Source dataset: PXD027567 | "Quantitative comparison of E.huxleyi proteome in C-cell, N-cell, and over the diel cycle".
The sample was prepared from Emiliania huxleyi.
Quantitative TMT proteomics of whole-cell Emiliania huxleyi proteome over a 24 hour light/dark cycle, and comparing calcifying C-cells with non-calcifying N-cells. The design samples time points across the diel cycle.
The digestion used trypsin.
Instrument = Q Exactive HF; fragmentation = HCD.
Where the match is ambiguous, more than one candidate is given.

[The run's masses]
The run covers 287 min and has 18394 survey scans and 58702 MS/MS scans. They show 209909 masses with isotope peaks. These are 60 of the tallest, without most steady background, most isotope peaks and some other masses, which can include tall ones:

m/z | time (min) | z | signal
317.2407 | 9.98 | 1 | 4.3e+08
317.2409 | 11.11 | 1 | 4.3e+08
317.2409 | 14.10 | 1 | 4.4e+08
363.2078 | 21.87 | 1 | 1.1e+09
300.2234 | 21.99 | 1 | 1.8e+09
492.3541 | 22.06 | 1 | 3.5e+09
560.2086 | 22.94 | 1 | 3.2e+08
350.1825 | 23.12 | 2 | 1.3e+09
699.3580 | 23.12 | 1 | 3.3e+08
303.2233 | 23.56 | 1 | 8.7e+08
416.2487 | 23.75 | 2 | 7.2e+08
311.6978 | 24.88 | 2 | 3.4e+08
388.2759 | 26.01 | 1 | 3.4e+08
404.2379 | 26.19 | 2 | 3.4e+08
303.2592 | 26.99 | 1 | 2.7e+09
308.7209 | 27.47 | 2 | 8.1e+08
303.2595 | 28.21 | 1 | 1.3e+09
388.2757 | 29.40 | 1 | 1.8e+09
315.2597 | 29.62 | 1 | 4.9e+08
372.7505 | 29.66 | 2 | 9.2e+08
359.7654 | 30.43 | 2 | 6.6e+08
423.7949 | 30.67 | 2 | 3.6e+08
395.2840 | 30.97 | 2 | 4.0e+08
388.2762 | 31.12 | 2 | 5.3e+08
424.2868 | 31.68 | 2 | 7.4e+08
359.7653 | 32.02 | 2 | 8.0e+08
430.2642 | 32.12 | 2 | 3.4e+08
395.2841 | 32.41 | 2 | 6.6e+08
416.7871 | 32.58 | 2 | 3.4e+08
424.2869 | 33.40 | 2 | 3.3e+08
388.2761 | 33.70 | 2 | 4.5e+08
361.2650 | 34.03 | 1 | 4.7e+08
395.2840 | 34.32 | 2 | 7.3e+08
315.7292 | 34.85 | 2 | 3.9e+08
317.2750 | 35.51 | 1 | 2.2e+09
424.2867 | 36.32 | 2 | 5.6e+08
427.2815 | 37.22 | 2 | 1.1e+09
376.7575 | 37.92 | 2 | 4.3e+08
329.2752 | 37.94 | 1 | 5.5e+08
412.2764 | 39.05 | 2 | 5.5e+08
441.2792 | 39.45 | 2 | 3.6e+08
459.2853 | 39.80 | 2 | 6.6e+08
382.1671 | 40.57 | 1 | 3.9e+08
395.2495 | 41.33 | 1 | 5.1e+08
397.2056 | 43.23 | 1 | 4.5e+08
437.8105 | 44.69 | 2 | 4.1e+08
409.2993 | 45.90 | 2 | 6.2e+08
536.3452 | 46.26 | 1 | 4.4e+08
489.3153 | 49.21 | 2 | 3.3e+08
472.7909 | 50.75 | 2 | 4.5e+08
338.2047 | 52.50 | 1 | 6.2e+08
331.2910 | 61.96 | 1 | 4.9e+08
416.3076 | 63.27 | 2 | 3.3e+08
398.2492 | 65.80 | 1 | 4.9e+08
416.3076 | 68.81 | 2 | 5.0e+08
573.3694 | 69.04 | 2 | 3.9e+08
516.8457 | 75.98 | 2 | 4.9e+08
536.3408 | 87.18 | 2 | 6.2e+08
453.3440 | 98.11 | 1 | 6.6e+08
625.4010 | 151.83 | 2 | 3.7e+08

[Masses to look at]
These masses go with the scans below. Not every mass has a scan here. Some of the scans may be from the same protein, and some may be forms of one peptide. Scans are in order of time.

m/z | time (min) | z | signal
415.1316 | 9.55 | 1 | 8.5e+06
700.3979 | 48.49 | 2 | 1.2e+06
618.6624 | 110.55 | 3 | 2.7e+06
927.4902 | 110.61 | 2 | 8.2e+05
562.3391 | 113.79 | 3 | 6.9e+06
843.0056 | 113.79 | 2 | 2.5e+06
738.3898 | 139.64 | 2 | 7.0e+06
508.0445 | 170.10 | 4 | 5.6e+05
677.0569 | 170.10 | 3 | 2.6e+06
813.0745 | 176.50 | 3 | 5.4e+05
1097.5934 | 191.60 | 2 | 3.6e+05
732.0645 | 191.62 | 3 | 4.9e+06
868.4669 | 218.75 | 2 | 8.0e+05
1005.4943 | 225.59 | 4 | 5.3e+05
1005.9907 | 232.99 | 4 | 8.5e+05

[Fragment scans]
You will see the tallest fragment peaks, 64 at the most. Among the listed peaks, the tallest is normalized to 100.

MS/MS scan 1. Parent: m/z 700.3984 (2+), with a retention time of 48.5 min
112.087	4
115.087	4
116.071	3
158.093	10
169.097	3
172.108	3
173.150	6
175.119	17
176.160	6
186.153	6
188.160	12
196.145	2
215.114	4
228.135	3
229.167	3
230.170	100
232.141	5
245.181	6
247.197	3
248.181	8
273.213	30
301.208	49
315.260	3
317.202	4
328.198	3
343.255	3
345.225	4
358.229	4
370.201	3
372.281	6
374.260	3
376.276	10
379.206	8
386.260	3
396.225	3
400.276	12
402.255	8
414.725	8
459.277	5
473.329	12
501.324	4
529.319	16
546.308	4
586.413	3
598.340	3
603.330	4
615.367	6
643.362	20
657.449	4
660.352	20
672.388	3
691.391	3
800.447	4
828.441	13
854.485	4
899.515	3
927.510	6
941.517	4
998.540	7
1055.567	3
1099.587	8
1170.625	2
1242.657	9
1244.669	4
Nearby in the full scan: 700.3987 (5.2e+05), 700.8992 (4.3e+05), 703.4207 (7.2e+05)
Candidate: [TMT6plex]-ATGSGGPAVQLGR, firm, 99%
Source protein: Uncharacterized protein (EMIHUDRAFT_365759, R1D3T5)
Peaks accounted for:
112.087	4	imm(R-NH3)
115.087	4	unassigned
116.071	3	unassigned
158.093	10	y1-NH3
169.097	3	unassigned
172.108	3	unassigned
173.150	6	unassigned
175.119	17	y1
176.160	6	unassigned
186.153	6	unassigned
188.160	12	unassigned
196.145	2	unassigned
215.114	4	y2-NH3
228.135	3	unassigned
229.167	3	unassigned
230.170	100	whole tag
232.141	5	y2
245.181	6	unassigned
247.197	3	unassigned
248.181	8	unassigned
273.213	30	a1
301.208	49	b1
315.260	3	unassigned
317.202	4	unassigned
328.198	3	y3-NH3
343.255	3	unassigned
345.225	4	y3
358.229	4	unassigned
370.201	3	unassigned
372.281	6	unassigned
374.260	3	a2
376.276	10	unassigned
379.206	8	unassigned
386.260	3	unassigned
396.225	3	internal-PAVQ
400.276	12	unassigned
402.255	8	b2
414.725	8	unassigned
459.277	5	b3
473.329	12	unassigned
501.324	4	unassigned
529.319	16	unassigned
546.308	4	b4
586.413	3	unassigned
598.340	3	unassigned
603.330	4	b5
615.367	6	unassigned
643.362	20	unassigned
657.449	4	unassigned
660.352	20	b6
672.388	3	unassigned
691.391	3	precursor-H2O^2+
800.447	4	a8
828.441	13	b8
854.485	4	y9
899.515	3	a9
927.510	6	b9
941.517	4	y10
998.540	7	y11
1055.567	3	b10
1099.587	8	y12
1170.625	2	unassigned
1242.657	9	unassigned
1244.669	4	unassigned

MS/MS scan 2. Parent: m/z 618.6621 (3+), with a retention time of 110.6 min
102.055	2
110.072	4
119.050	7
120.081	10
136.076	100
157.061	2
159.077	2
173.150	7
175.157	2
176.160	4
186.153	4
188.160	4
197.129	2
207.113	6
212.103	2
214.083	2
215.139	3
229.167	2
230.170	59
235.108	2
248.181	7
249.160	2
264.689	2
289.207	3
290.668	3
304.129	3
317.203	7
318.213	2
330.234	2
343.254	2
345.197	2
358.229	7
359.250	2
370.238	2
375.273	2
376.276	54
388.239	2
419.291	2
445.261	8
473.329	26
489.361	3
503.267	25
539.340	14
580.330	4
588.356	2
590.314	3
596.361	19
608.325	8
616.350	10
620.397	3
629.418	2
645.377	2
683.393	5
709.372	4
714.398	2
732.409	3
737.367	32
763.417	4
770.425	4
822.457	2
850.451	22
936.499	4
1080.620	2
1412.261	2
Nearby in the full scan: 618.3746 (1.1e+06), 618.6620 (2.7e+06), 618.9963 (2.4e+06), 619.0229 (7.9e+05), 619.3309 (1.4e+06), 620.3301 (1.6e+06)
Candidate: [TMT6plex]-QSYEIYASSGYK[TMT6plex], firm, 99%
Source protein: Uncharacterized protein (EMIHUDRAFT_365759, R1D3T5)
Peaks accounted for:
102.055	2	imm(E)
110.072	4	unassigned
119.050	7	unassigned
120.081	10	unassigned
136.076	100	imm(Y)
157.061	2	unassigned
159.077	2	internal-AS
173.150	7	unassigned
175.157	2	unassigned
176.160	4	unassigned
186.153	4	unassigned
188.160	4	unassigned
197.129	2	unassigned
207.113	6	internal-YA-CO
212.103	2	unassigned
214.083	2	unassigned
215.139	3	unassigned
229.167	2	unassigned
230.170	59	whole tag
235.108	2	internal-YA
248.181	7	unassigned
249.160	2	unassigned
264.689	2	unassigned
289.207	3	unassigned
290.668	3	unassigned
304.129	3	unassigned
317.203	7	unassigned
318.213	2	unassigned
330.234	2	a1
343.254	2	unassigned
345.197	2	unassigned
358.229	7	b1
359.250	2	y1-NH3
370.238	2	unassigned
375.273	2	unassigned
376.276	54	y1
388.239	2	unassigned
419.291	2	unassigned
445.261	8	b2
473.329	26	unassigned
489.361	3	unassigned
503.267	25	unassigned
539.340	14	y2
580.330	4	a3
588.356	2	unassigned
590.314	3	b3-H2O
596.361	19	y3
608.325	8	b3
616.350	10	unassigned
620.397	3	unassigned
629.418	2	unassigned
645.377	2	unassigned
683.393	5	y4
709.372	4	a4
714.398	2	unassigned
732.409	3	unassigned
737.367	32	b4
763.417	4	unassigned
770.425	4	y5
822.457	2	a5
850.451	22	b5
936.499	4	unassigned
1080.620	2	unassigned
1412.261	2	unassigned

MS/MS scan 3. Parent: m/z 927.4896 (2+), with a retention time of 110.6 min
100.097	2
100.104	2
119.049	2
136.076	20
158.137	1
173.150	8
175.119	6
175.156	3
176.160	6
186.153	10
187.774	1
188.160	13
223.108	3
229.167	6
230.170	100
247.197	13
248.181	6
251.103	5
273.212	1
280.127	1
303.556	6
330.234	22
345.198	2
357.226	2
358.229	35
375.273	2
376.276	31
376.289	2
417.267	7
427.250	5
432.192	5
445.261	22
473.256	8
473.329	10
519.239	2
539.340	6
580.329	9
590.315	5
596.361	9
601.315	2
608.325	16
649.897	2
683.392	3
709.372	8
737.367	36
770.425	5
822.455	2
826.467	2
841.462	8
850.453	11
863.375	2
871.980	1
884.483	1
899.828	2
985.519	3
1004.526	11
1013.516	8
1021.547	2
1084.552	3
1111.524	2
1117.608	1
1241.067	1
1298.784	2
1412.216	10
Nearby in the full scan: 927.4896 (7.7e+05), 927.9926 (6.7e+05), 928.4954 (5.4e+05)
Same neutral mass as scan 2, at another charge and at about the same time. Recurring here: that scan's b3, b4, b5, y1, y2, y3, y4 and y5.
Candidate: [TMT6plex]-QSYEIYASSGYK[TMT6plex], firm, 99%
Source protein: Uncharacterized protein (EMIHUDRAFT_365759, R1D3T5)
Peaks accounted for:
100.097	2	unassigned
100.104	2	unassigned
119.049	2	unassigned
136.076	20	imm(Y)
158.137	1	unassigned
173.150	8	unassigned
175.119	6	unassigned
175.156	3	unassigned
176.160	6	unassigned
186.153	10	unassigned
187.774	1	unassigned
188.160	13	unassigned
223.108	3	internal-SY-CO
229.167	6	unassigned
230.170	100	whole tag
247.197	13	unassigned
248.181	6	unassigned
251.103	5	internal-SY
273.212	1	unassigned
280.127	1	unassigned
303.556	6	unassigned
330.234	22	a1
345.198	2	unassigned
357.226	2	unassigned
358.229	35	b1
375.273	2	unassigned
376.276	31	y1
376.289	2	unassigned
417.267	7	a2
427.250	5	b2-H2O
432.192	5	unassigned
445.261	22	b2
473.256	8	unassigned
473.329	10	unassigned
519.239	2	unassigned
539.340	6	y2
580.329	9	a3
590.315	5	b3-H2O
596.361	9	y3
601.315	2	unassigned
608.325	16	b3
649.897	2	unassigned
683.392	3	y4
709.372	8	a4
737.367	36	b4
770.425	5	y5
822.455	2	a5
826.467	2	unassigned
841.462	8	y6
850.453	11	b5
863.375	2	unassigned
871.980	1	unassigned
884.483	1	unassigned
899.828	2	unassigned
985.519	3	a6
1004.526	11	y7
1013.516	8	b6
1021.547	2	unassigned
1084.552	3	b7
1111.524	2	unassigned
1117.608	1	y8
1241.067	1	unassigned
1298.784	2	unassigned
1412.216	10	unassigned

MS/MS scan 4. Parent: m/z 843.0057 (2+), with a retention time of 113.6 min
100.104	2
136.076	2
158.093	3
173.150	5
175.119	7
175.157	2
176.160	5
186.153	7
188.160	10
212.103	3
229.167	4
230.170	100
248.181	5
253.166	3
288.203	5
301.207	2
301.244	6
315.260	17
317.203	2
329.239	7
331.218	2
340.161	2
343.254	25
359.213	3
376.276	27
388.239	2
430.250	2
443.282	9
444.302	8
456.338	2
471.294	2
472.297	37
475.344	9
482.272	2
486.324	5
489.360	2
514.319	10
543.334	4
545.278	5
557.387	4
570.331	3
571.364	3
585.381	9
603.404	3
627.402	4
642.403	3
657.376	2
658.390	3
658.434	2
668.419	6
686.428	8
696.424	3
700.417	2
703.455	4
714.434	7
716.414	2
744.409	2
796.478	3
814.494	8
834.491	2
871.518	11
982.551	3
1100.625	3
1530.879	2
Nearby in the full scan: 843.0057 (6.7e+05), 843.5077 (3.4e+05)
Candidate: [TMT6plex]-IELTQGPNQVK[TMT6plex], firm, 99%
Source protein: Uncharacterized protein (EMIHUDRAFT_365759, R1D3T5)
Peaks accounted for:
100.104	2	unassigned
136.076	2	unassigned
158.093	3	unassigned
173.150	5	unassigned
175.119	7	unassigned
175.157	2	unassigned
176.160	5	unassigned
186.153	7	unassigned
188.160	10	unassigned
212.103	3	internal-PN
229.167	4	unassigned
230.170	100	whole tag
248.181	5	unassigned
253.166	3	unassigned
288.203	5	unassigned
301.207	2	unassigned
301.244	6	unassigned
315.260	17	a1
317.203	2	unassigned
329.239	7	unassigned
331.218	2	unassigned
340.161	2	internal-PNQ
343.254	25	b1
359.213	3	unassigned
376.276	27	y1
388.239	2	unassigned
430.250	2	unassigned
443.282	9	unassigned
444.302	8	a2
456.338	2	unassigned
471.294	2	unassigned
472.297	37	b2
475.344	9	y2
482.272	2	unassigned
486.324	5	unassigned
489.360	2	unassigned
514.319	10	unassigned
543.334	4	unassigned
545.278	5	unassigned
557.387	4	a3
570.331	3	unassigned
571.364	3	unassigned
585.381	9	b3
603.404	3	y3
627.402	4	unassigned
642.403	3	unassigned
657.376	2	unassigned
658.390	3	unassigned
658.434	2	a4
668.419	6	b4-H2O
686.428	8	b4
696.424	3	unassigned
700.417	2	y4-NH3
703.455	4	unassigned
714.434	7	unassigned
716.414	2	unassigned
744.409	2	unassigned
796.478	3	b5-H2O
814.494	8	b5
834.491	2	precursor-NH3^2+
871.518	11	unassigned
982.551	3	y7-NH3
1100.625	3	y8
1530.879	2	unassigned

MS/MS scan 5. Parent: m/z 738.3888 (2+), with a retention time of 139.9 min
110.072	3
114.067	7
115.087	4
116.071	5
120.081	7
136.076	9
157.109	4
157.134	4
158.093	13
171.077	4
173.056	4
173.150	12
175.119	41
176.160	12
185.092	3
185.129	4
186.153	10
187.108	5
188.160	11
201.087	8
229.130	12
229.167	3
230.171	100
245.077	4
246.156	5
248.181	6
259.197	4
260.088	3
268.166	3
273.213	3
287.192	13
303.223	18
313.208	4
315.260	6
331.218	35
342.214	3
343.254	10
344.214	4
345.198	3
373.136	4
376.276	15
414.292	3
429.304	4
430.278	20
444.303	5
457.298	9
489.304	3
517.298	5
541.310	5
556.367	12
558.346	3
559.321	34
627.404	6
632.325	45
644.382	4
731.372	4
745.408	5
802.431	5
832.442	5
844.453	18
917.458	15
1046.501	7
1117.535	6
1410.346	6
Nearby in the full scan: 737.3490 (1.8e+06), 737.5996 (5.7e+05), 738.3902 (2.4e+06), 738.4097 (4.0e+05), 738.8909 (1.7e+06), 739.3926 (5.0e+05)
Candidate: [TMT6plex]-TWDIGDEAIAR, firm, 99%
Source protein: Uncharacterized protein (EMIHUDRAFT_365759, R1D3T5)
Peaks accounted for:
110.072	3	unassigned
114.067	7	unassigned
115.087	4	unassigned
116.071	5	unassigned
120.081	7	unassigned
136.076	9	unassigned
157.109	4	y1-H2O
157.134	4	internal-AI-CO
158.093	13	y1-NH3
171.077	4	unassigned
173.056	4	internal-GD
173.150	12	unassigned
175.119	41	y1
176.160	12	unassigned
185.092	3	unassigned
185.129	4	internal-AI
186.153	10	unassigned
187.108	5	unassigned
188.160	11	unassigned
201.087	8	internal-EA
229.130	12	y2-NH3
229.167	3	unassigned
230.171	100	whole tag
245.077	4	internal-DE
246.156	5	y2
248.181	6	unassigned
259.197	4	unassigned
260.088	3	unassigned
268.166	3	unassigned
273.213	3	unassigned
287.192	13	unassigned
303.223	18	a1
313.208	4	unassigned
315.260	6	unassigned
331.218	35	b1
342.214	3	y3-NH3
343.254	10	unassigned
344.214	4	unassigned
345.198	3	unassigned
373.136	4	internal-GDEA
376.276	15	unassigned
414.292	3	unassigned
429.304	4	unassigned
430.278	20	y4
444.303	5	unassigned
457.298	9	unassigned
489.304	3	a2
517.298	5	b2
541.310	5	y5-H2O
556.367	12	unassigned
558.346	3	unassigned
559.321	34	y5
627.404	6	unassigned
632.325	45	b3
644.382	4	unassigned
731.372	4	y7
745.408	5	b4
802.431	5	b5
832.442	5	unassigned
844.453	18	y8
917.458	15	b6
1046.501	7	b7
1117.535	6	b8
1410.346	6	unassigned

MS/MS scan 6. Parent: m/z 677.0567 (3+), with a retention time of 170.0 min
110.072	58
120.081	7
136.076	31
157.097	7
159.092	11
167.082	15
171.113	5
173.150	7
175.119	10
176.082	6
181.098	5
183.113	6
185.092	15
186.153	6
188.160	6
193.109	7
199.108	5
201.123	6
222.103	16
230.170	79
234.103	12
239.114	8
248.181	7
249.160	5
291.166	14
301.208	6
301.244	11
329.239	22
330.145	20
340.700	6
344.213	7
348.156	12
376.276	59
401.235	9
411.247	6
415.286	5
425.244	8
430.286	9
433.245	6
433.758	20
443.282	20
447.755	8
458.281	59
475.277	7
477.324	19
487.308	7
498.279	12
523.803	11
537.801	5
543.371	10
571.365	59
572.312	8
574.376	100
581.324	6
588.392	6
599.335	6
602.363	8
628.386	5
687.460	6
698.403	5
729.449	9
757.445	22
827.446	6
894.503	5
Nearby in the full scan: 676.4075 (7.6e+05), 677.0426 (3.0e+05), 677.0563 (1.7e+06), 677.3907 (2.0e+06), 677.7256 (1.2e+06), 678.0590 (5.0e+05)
Candidate: [TMT6plex]-VELWHTPSYIPTK[TMT6plex], firm, 99%
Source protein: Uncharacterized protein (EMIHUDRAFT_365759, R1D3T5)
Peaks accounted for:
110.072	58	imm(H)
120.081	7	unassigned
136.076	31	imm(Y)
157.097	7	internal-PS-CO
159.092	11	imm(W)
167.082	15	internal-PS-H2O
171.113	5	internal-TP-CO
173.150	7	unassigned
175.119	10	unassigned
176.082	6	unassigned
181.098	5	internal-TP-H2O
183.113	6	unassigned
185.092	15	internal-PS
186.153	6	unassigned
188.160	6	unassigned
193.109	7	unassigned
199.108	5	internal-TP
201.123	6	unassigned
222.103	16	unassigned
230.170	79	whole tag
234.103	12	unassigned
239.114	8	internal-HT
248.181	7	unassigned
249.160	5	unassigned
291.166	14	unassigned
301.208	6	unassigned
301.244	11	a1
329.239	22	b1
330.145	20	internal-PSY-H2O
340.700	6	unassigned
344.213	7	unassigned
348.156	12	internal-PSY
376.276	59	y1
401.235	9	unassigned
411.247	6	unassigned
415.286	5	unassigned
425.244	8	unassigned
430.286	9	a2
433.245	6	unassigned
433.758	20	unassigned
443.282	20	unassigned
447.755	8	b5^2+
458.281	59	b2
475.277	7	unassigned
477.324	19	y2
487.308	7	unassigned
498.279	12	b6^2+
523.803	11	unassigned
537.801	5	b7-H2O^2+
543.371	10	a3
571.365	59	b3
572.312	8	unassigned
574.376	100	y3
581.324	6	unassigned
588.392	6	unassigned
599.335	6	unassigned
602.363	8	unassigned
628.386	5	unassigned
687.460	6	y4
698.403	5	unassigned
729.449	9	a4
757.445	22	b4
827.446	6	b12^2+
894.503	5	b5

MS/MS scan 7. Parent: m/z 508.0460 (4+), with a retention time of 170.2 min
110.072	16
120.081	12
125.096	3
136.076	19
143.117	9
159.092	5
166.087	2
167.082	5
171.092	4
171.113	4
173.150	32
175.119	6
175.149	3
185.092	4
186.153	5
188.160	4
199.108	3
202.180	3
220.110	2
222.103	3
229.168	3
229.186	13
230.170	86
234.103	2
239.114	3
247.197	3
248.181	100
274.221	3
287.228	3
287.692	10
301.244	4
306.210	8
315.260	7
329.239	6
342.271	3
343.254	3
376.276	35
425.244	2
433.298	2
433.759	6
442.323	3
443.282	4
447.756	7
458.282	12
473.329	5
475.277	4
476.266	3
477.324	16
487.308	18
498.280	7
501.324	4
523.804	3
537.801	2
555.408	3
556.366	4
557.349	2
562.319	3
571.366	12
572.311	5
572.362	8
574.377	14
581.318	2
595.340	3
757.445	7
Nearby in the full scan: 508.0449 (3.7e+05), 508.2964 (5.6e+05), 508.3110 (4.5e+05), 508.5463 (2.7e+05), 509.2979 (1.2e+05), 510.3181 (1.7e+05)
Same neutral mass as scan 6, at another charge and at about the same time. Recurring here: that scan's b2, b3, b4, b5^2+, b6^2+, y1, y2 and y3.
Candidate: [TMT6plex]-VELWHTPSYIPTK[TMT6plex], firm, 99%
Source protein: Uncharacterized protein (EMIHUDRAFT_365759, R1D3T5)
Peaks accounted for:
110.072	16	imm(H)
120.081	12	unassigned
125.096	3	unassigned
136.076	19	imm(Y)
143.117	9	unassigned
159.092	5	imm(W)
166.087	2	unassigned
167.082	5	unassigned
171.092	4	unassigned
171.113	4	unassigned
173.150	32	unassigned
175.119	6	unassigned
175.149	3	unassigned
185.092	4	unassigned
186.153	5	unassigned
188.160	4	unassigned
199.108	3	unassigned
202.180	3	unassigned
220.110	2	unassigned
222.103	3	unassigned
229.168	3	unassigned
229.186	13	unassigned
230.170	86	whole tag
234.103	2	unassigned
239.114	3	unassigned
247.197	3	unassigned
248.181	100	unassigned
274.221	3	unassigned
287.228	3	unassigned
287.692	10	y3^2+
301.244	4	a1
306.210	8	unassigned
315.260	7	unassigned
329.239	6	b1
342.271	3	unassigned
343.254	3	unassigned
376.276	35	y1
425.244	2	unassigned
433.298	2	unassigned
433.759	6	unassigned
442.323	3	unassigned
443.282	4	unassigned
447.756	7	b5^2+
458.282	12	b2
473.329	5	unassigned
475.277	4	unassigned
476.266	3	unassigned
477.324	16	y2
487.308	18	unassigned
498.280	7	b6^2+
501.324	4	unassigned
523.804	3	unassigned
537.801	2	b7-H2O^2+
555.408	3	unassigned
556.366	4	y3-H2O
557.349	2	y3-NH3
562.319	3	unassigned
571.366	12	b3
572.311	5	unassigned
572.362	8	unassigned
574.377	14	y3
581.318	2	b8-H2O^2+
595.340	3	unassigned
757.445	7	b4

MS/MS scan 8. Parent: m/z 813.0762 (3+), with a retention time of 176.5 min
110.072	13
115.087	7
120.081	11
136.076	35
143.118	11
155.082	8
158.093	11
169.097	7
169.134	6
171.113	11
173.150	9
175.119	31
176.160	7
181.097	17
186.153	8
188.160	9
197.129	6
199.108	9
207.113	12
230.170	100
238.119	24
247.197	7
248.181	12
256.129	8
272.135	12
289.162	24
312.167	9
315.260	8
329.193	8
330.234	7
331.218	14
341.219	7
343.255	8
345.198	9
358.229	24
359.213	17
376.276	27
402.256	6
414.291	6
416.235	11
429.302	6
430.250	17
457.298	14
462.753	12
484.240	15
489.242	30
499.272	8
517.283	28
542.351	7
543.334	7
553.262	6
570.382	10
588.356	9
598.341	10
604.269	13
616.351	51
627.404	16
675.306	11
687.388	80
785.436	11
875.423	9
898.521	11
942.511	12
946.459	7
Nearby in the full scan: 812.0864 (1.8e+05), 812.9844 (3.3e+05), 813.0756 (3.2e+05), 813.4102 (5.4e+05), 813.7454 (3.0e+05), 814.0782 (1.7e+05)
Candidate: [TMT6plex]-DATVAPTGLDSAYASLADAENR, firm, 99%
Source protein: Uncharacterized protein (EMIHUDRAFT_365759, R1D3T5)
Peaks accounted for:
110.072	13	unassigned
115.087	7	unassigned
120.081	11	unassigned
136.076	35	imm(Y)
143.118	11	internal-VA-CO
155.082	8	unassigned
158.093	11	y1-NH3
169.097	7	internal-AP
169.134	6	unassigned
171.113	11	internal-VA
173.150	9	unassigned
175.119	31	y1
176.160	7	unassigned
181.097	17	internal-PT-H2O
186.153	8	unassigned
188.160	9	unassigned
197.129	6	unassigned
199.108	9	internal-PT
207.113	12	unassigned
230.170	100	whole tag
238.119	24	internal-PTG-H2O
247.197	7	unassigned
248.181	12	unassigned
256.129	8	internal-PTG
272.135	12	y2-NH3
289.162	24	y2
312.167	9	unassigned
315.260	8	unassigned
329.193	8	unassigned
330.234	7	unassigned
331.218	14	unassigned
341.219	7	unassigned
343.255	8	unassigned
345.198	9	b1
358.229	24	unassigned
359.213	17	unassigned
376.276	27	unassigned
402.256	6	unassigned
414.291	6	unassigned
416.235	11	b2
429.302	6	unassigned
430.250	17	unassigned
457.298	14	unassigned
462.753	12	unassigned
484.240	15	internal-PTGLD
489.242	30	y4
499.272	8	b3-H2O
517.283	28	b3
542.351	7	unassigned
543.334	7	unassigned
553.262	6	unassigned
570.382	10	unassigned
588.356	9	a4
598.341	10	b4-H2O
604.269	13	y5
616.351	51	b4
627.404	16	unassigned
675.306	11	y6
687.388	80	b5
785.436	11	unassigned
875.423	9	y8
898.521	11	unassigned
942.511	12	b8
946.459	7	y9

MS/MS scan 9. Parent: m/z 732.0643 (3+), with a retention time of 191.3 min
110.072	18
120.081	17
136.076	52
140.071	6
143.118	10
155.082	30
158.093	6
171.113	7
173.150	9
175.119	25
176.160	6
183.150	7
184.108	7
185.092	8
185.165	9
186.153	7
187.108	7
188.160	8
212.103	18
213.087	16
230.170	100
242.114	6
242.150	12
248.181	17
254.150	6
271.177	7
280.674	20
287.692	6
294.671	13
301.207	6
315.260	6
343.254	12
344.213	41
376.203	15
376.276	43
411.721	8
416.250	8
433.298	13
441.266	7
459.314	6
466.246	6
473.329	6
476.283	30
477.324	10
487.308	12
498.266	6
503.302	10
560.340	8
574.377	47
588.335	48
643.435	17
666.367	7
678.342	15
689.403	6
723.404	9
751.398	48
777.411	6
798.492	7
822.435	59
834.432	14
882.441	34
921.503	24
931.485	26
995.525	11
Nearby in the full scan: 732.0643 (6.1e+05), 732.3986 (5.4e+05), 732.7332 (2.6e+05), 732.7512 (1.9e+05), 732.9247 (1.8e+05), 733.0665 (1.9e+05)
Candidate: [TMT6plex]-NPFYAVIQTPGVSDSTIR, firm, 99%
Source protein: Uncharacterized protein (EMIHUDRAFT_365759, R1D3T5)
Peaks accounted for:
110.072	18	unassigned
120.081	17	imm(F)
136.076	52	imm(Y)
140.071	6	unassigned
143.118	10	internal-AV-CO
155.082	30	internal-PG
158.093	6	y1-NH3
171.113	7	internal-AV
173.150	9	unassigned
175.119	25	y1
176.160	6	unassigned
183.150	7	unassigned
184.108	7	unassigned
185.092	8	unassigned
185.165	9	unassigned
186.153	7	unassigned
187.108	7	internal-VS
188.160	8	unassigned
212.103	18	unassigned
213.087	16	unassigned
230.170	100	whole tag
242.114	6	unassigned
242.150	12	internal-IQ
248.181	17	unassigned
254.150	6	internal-PGV
271.177	7	y2-NH3
280.674	20	unassigned
287.692	6	unassigned
294.671	13	unassigned
301.207	6	unassigned
315.260	6	unassigned
343.254	12	unassigned
344.213	41	b1
376.203	15	unassigned
376.276	43	unassigned
411.721	8	unassigned
416.250	8	unassigned
433.298	13	unassigned
441.266	7	b2
459.314	6	unassigned
466.246	6	y9^2+
473.329	6	unassigned
476.283	30	y4
477.324	10	unassigned
487.308	12	unassigned
498.266	6	unassigned
503.302	10	unassigned
560.340	8	a3
574.377	47	unassigned
588.335	48	b3
643.435	17	unassigned
666.367	7	unassigned
678.342	15	y6
689.403	6	unassigned
723.404	9	a4
751.398	48	b4
777.411	6	y7
798.492	7	unassigned
822.435	59	b5
834.432	14	y8
882.441	34	unassigned
921.503	24	b6
931.485	26	y9
995.525	11	unassigned

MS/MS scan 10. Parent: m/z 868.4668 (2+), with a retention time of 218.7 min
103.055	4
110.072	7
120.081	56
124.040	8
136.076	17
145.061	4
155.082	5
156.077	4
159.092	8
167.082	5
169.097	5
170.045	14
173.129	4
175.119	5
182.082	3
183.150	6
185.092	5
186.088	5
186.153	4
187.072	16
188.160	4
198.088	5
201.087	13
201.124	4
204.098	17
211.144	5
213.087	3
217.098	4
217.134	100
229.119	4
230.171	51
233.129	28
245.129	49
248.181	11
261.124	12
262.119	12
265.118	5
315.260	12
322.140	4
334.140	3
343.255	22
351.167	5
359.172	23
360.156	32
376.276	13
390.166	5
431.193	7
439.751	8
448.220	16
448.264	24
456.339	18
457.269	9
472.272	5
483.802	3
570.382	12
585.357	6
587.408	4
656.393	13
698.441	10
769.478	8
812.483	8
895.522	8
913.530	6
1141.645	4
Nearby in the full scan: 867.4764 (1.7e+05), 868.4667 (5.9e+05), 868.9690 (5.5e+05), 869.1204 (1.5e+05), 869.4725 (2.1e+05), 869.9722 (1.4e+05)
Candidate: [TMT6plex]-IINQNTVEFPFNA, firm, 99%
Source protein: Uncharacterized protein (EMIHUDRAFT_365759, R1D3T5)
Peaks accounted for:
103.055	4	unassigned
110.072	7	unassigned
120.081	56	imm(F)
124.040	8	unassigned
136.076	17	unassigned
145.061	4	unassigned
155.082	5	unassigned
156.077	4	unassigned
159.092	8	unassigned
167.082	5	unassigned
169.097	5	unassigned
170.045	14	unassigned
173.129	4	unassigned
175.119	5	unassigned
182.082	3	unassigned
183.150	6	unassigned
185.092	5	unassigned
186.088	5	y2-H2O
186.153	4	unassigned
187.072	16	y2-NH3
188.160	4	unassigned
198.088	5	unassigned
201.087	13	unassigned
201.124	4	unassigned
204.098	17	y2
211.144	5	unassigned
213.087	3	unassigned
217.098	4	unassigned
217.134	100	unassigned
229.119	4	unassigned
230.171	51	whole tag
233.129	28	unassigned
245.129	49	unassigned
248.181	11	unassigned
261.124	12	unassigned
262.119	12	unassigned
265.118	5	unassigned
315.260	12	a1
322.140	4	unassigned
334.140	3	y3-NH3
343.255	22	b1
351.167	5	y3
359.172	23	internal-PFN
360.156	32	unassigned
376.276	13	unassigned
390.166	5	unassigned
431.193	7	y4-NH3
439.751	8	unassigned
448.220	16	y4
448.264	24	unassigned
456.339	18	b2
457.269	9	unassigned
472.272	5	unassigned
483.802	3	unassigned
570.382	12	b3
585.357	6	unassigned
587.408	4	unassigned
656.393	13	unassigned
698.441	10	b4
769.478	8	unassigned
812.483	8	b5
895.522	8	b6-H2O
913.530	6	b6
1141.645	4	b8

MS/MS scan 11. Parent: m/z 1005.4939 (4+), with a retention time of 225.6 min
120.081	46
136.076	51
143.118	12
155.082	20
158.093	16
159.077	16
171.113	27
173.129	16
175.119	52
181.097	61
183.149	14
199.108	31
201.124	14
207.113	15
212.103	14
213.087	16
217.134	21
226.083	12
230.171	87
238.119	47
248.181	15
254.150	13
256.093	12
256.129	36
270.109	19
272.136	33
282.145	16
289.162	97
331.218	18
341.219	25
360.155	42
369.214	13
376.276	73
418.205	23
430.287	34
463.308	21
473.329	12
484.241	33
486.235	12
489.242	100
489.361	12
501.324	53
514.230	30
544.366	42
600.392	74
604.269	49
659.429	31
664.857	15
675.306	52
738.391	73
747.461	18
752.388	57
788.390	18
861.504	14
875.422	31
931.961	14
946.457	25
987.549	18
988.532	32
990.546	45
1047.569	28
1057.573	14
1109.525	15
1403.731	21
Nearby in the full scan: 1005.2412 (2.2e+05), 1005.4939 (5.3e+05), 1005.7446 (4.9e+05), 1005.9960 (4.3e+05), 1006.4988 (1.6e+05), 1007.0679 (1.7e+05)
Against scan 8, the neutral mass is about 1581.74 Da heavier. The peaks in common include that scan's y1, y2, y4, y5, y6, y8 and y9.
Candidate: [TMT6plex]-TVAVFNEGPM[Oxidation]EFPFDATVAPTGLDSAYASLADAENR, good, 90%
Source protein: Uncharacterized protein (EMIHUDRAFT_365759, R1D3T5)
Peaks accounted for:
120.081	46	imm(F)
136.076	51	imm(Y)
143.118	12	internal-VA-CO
155.082	20	internal-GP
158.093	16	y1-NH3
159.077	16	internal-TG
171.113	27	internal-VA
173.129	16	internal-TV-CO
175.119	52	y1
181.097	61	internal-PT-H2O
183.149	14	unassigned
199.108	31	internal-PT
201.124	14	internal-TV
207.113	15	unassigned
212.103	14	unassigned
213.087	16	unassigned
217.134	21	unassigned
226.083	12	unassigned
230.171	87	whole tag
238.119	47	internal-PTG-H2O
248.181	15	unassigned
254.150	13	unassigned
256.093	12	unassigned
256.129	36	internal-PTG
270.109	19	unassigned
272.136	33	y2-NH3
282.145	16	unassigned
289.162	97	y2
331.218	18	b1
341.219	25	unassigned
360.155	42	internal-PFD
369.214	13	internal-TVAP
376.276	73	unassigned
418.205	23	y3
430.287	34	b2
463.308	21	unassigned
473.329	12	a3
484.241	33	internal-PTGLD
486.235	12	unassigned
489.242	100	y4
489.361	12	unassigned
501.324	53	b3
514.230	30	unassigned
544.366	42	unassigned
600.392	74	b4
604.269	49	y5
659.429	31	unassigned
664.857	15	unassigned
675.306	52	y6
738.391	73	unassigned
747.461	18	b5
752.388	57	unassigned
788.390	18	y7
861.504	14	b6
875.422	31	y8
931.961	14	unassigned
946.457	25	y9
987.549	18	unassigned
988.532	32	unassigned
990.546	45	b7
1047.569	28	b8
1057.573	14	unassigned
1109.525	15	y10
1403.731	21	unassigned

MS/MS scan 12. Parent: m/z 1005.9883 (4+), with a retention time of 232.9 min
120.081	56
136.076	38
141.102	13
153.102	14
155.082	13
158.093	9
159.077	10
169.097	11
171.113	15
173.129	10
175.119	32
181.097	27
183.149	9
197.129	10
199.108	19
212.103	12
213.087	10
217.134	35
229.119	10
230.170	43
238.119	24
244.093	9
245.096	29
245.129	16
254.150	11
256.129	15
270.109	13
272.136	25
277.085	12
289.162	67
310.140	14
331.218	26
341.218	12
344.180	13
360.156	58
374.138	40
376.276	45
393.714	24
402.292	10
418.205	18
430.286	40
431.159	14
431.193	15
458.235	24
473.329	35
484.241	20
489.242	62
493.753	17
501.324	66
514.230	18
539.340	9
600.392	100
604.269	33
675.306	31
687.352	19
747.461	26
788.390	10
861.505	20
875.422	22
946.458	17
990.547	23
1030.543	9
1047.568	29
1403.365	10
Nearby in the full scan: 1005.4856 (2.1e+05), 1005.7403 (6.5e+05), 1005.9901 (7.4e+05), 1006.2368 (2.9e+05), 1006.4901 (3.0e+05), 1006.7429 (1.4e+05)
Candidate: [TMT6plex]-TVAVFNEGPM[Oxidation]EFPFDATVAPTGLDSAYASLADAENR picked at isotope +2, good, 85%; none of these, speculative, 15%
Source protein: Uncharacterized protein (EMIHUDRAFT_365759, R1D3T5)
Peaks accounted for:
120.081	56	imm(F)
136.076	38	imm(Y)
141.102	13	internal-AP-CO
153.102	14	unassigned
155.082	13	internal-GP
158.093	9	y1-NH3
159.077	10	internal-TG
169.097	11	internal-AP
171.113	15	internal-VA
173.129	10	unassigned
175.119	32	y1
181.097	27	internal-PT-H2O
183.149	9	unassigned
197.129	10	unassigned
199.108	19	internal-PT
212.103	12	unassigned
213.087	10	unassigned
217.134	35	internal-FP-CO
229.119	10	internal-LD
230.170	43	whole tag
238.119	24	internal-PTG-H2O
244.093	9	internal-NE
245.096	29	internal-PM[Oxidation]
245.129	16	internal-FP
254.150	11	unassigned
256.129	15	internal-PTG
270.109	13	unassigned
272.136	25	y2-NH3
277.085	12	internal-M[Oxidation]E
289.162	67	y2
310.140	14	unassigned
331.218	26	b1
341.218	12	unassigned
344.180	13	unassigned
360.156	58	internal-PFD
374.138	40	internal-PM[Oxidation]E
376.276	45	unassigned
393.714	24	unassigned
402.292	10	a2
418.205	18	y3
430.286	40	b2
431.159	14	internal-EGPM[Oxidation]
431.193	15	internal-PFDA
458.235	24	unassigned
473.329	35	a3
484.241	20	internal-PTGLD
489.242	62	y4
493.753	17	unassigned
501.324	66	b3
514.230	18	unassigned
539.340	9	unassigned
600.392	100	b4
604.269	33	y5
675.306	31	y6
687.352	19	unassigned
747.461	26	b5
788.390	10	y7
861.505	20	b6
875.422	22	y8
946.458	17	y9
990.547	23	b7
1030.543	9	b8-NH3
1047.568	29	b8
1403.365	10	unassigned

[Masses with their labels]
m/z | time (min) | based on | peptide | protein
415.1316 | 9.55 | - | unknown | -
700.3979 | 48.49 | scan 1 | [TMT6plex]-ATGSGGPAVQLGR | Uncharacterized protein (R1D3T5)
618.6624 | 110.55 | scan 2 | [TMT6plex]-QSYEIYASSGYK[TMT6plex] | Uncharacterized protein (R1D3T5)
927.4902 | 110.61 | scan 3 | [TMT6plex]-QSYEIYASSGYK[TMT6plex] | Uncharacterized protein (R1D3T5)
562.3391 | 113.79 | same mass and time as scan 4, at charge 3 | [TMT6plex]-IELTQGPNQVK[TMT6plex] | Uncharacterized protein (R1D3T5)
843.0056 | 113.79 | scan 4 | [TMT6plex]-IELTQGPNQVK[TMT6plex] | Uncharacterized protein (R1D3T5)
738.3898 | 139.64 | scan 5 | [TMT6plex]-TWDIGDEAIAR | Uncharacterized protein (R1D3T5)
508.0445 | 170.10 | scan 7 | [TMT6plex]-VELWHTPSYIPTK[TMT6plex] | Uncharacterized protein (R1D3T5)
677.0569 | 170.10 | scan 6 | [TMT6plex]-VELWHTPSYIPTK[TMT6plex] | Uncharacterized protein (R1D3T5)
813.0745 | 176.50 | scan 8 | [TMT6plex]-DATVAPTGLDSAYASLADAENR | Uncharacterized protein (R1D3T5)
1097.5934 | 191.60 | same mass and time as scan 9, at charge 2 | [TMT6plex]-NPFYAVIQTPGVSDSTIR | Uncharacterized protein (R1D3T5)
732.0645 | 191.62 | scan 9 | [TMT6plex]-NPFYAVIQTPGVSDSTIR | Uncharacterized protein (R1D3T5)
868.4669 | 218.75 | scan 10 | [TMT6plex]-IINQNTVEFPFNA | Uncharacterized protein (R1D3T5)
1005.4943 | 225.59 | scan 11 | [TMT6plex]-TVAVFNEGPM[Oxidation]EFPFDATVAPTGLDSAYASLADAENR | Uncharacterized protein (R1D3T5)
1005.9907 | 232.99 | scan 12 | [TMT6plex]-TVAVFNEGPM[Oxidation]EFPFDATVAPTGLDSAYASLADAENR picked at isotope +2 | Uncharacterized protein (R1D3T5)

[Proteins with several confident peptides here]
- Scans 1, 2, 3, 4, 5, 6, 7, 8, 9, 10, 11 and 12: 9 peptides of Uncharacterized protein (EMIHUDRAFT_365759, R1D3T5). These scans cover residues 49-59, 75-87, 112-147, 183-236 and 242-254 of its 254 residues.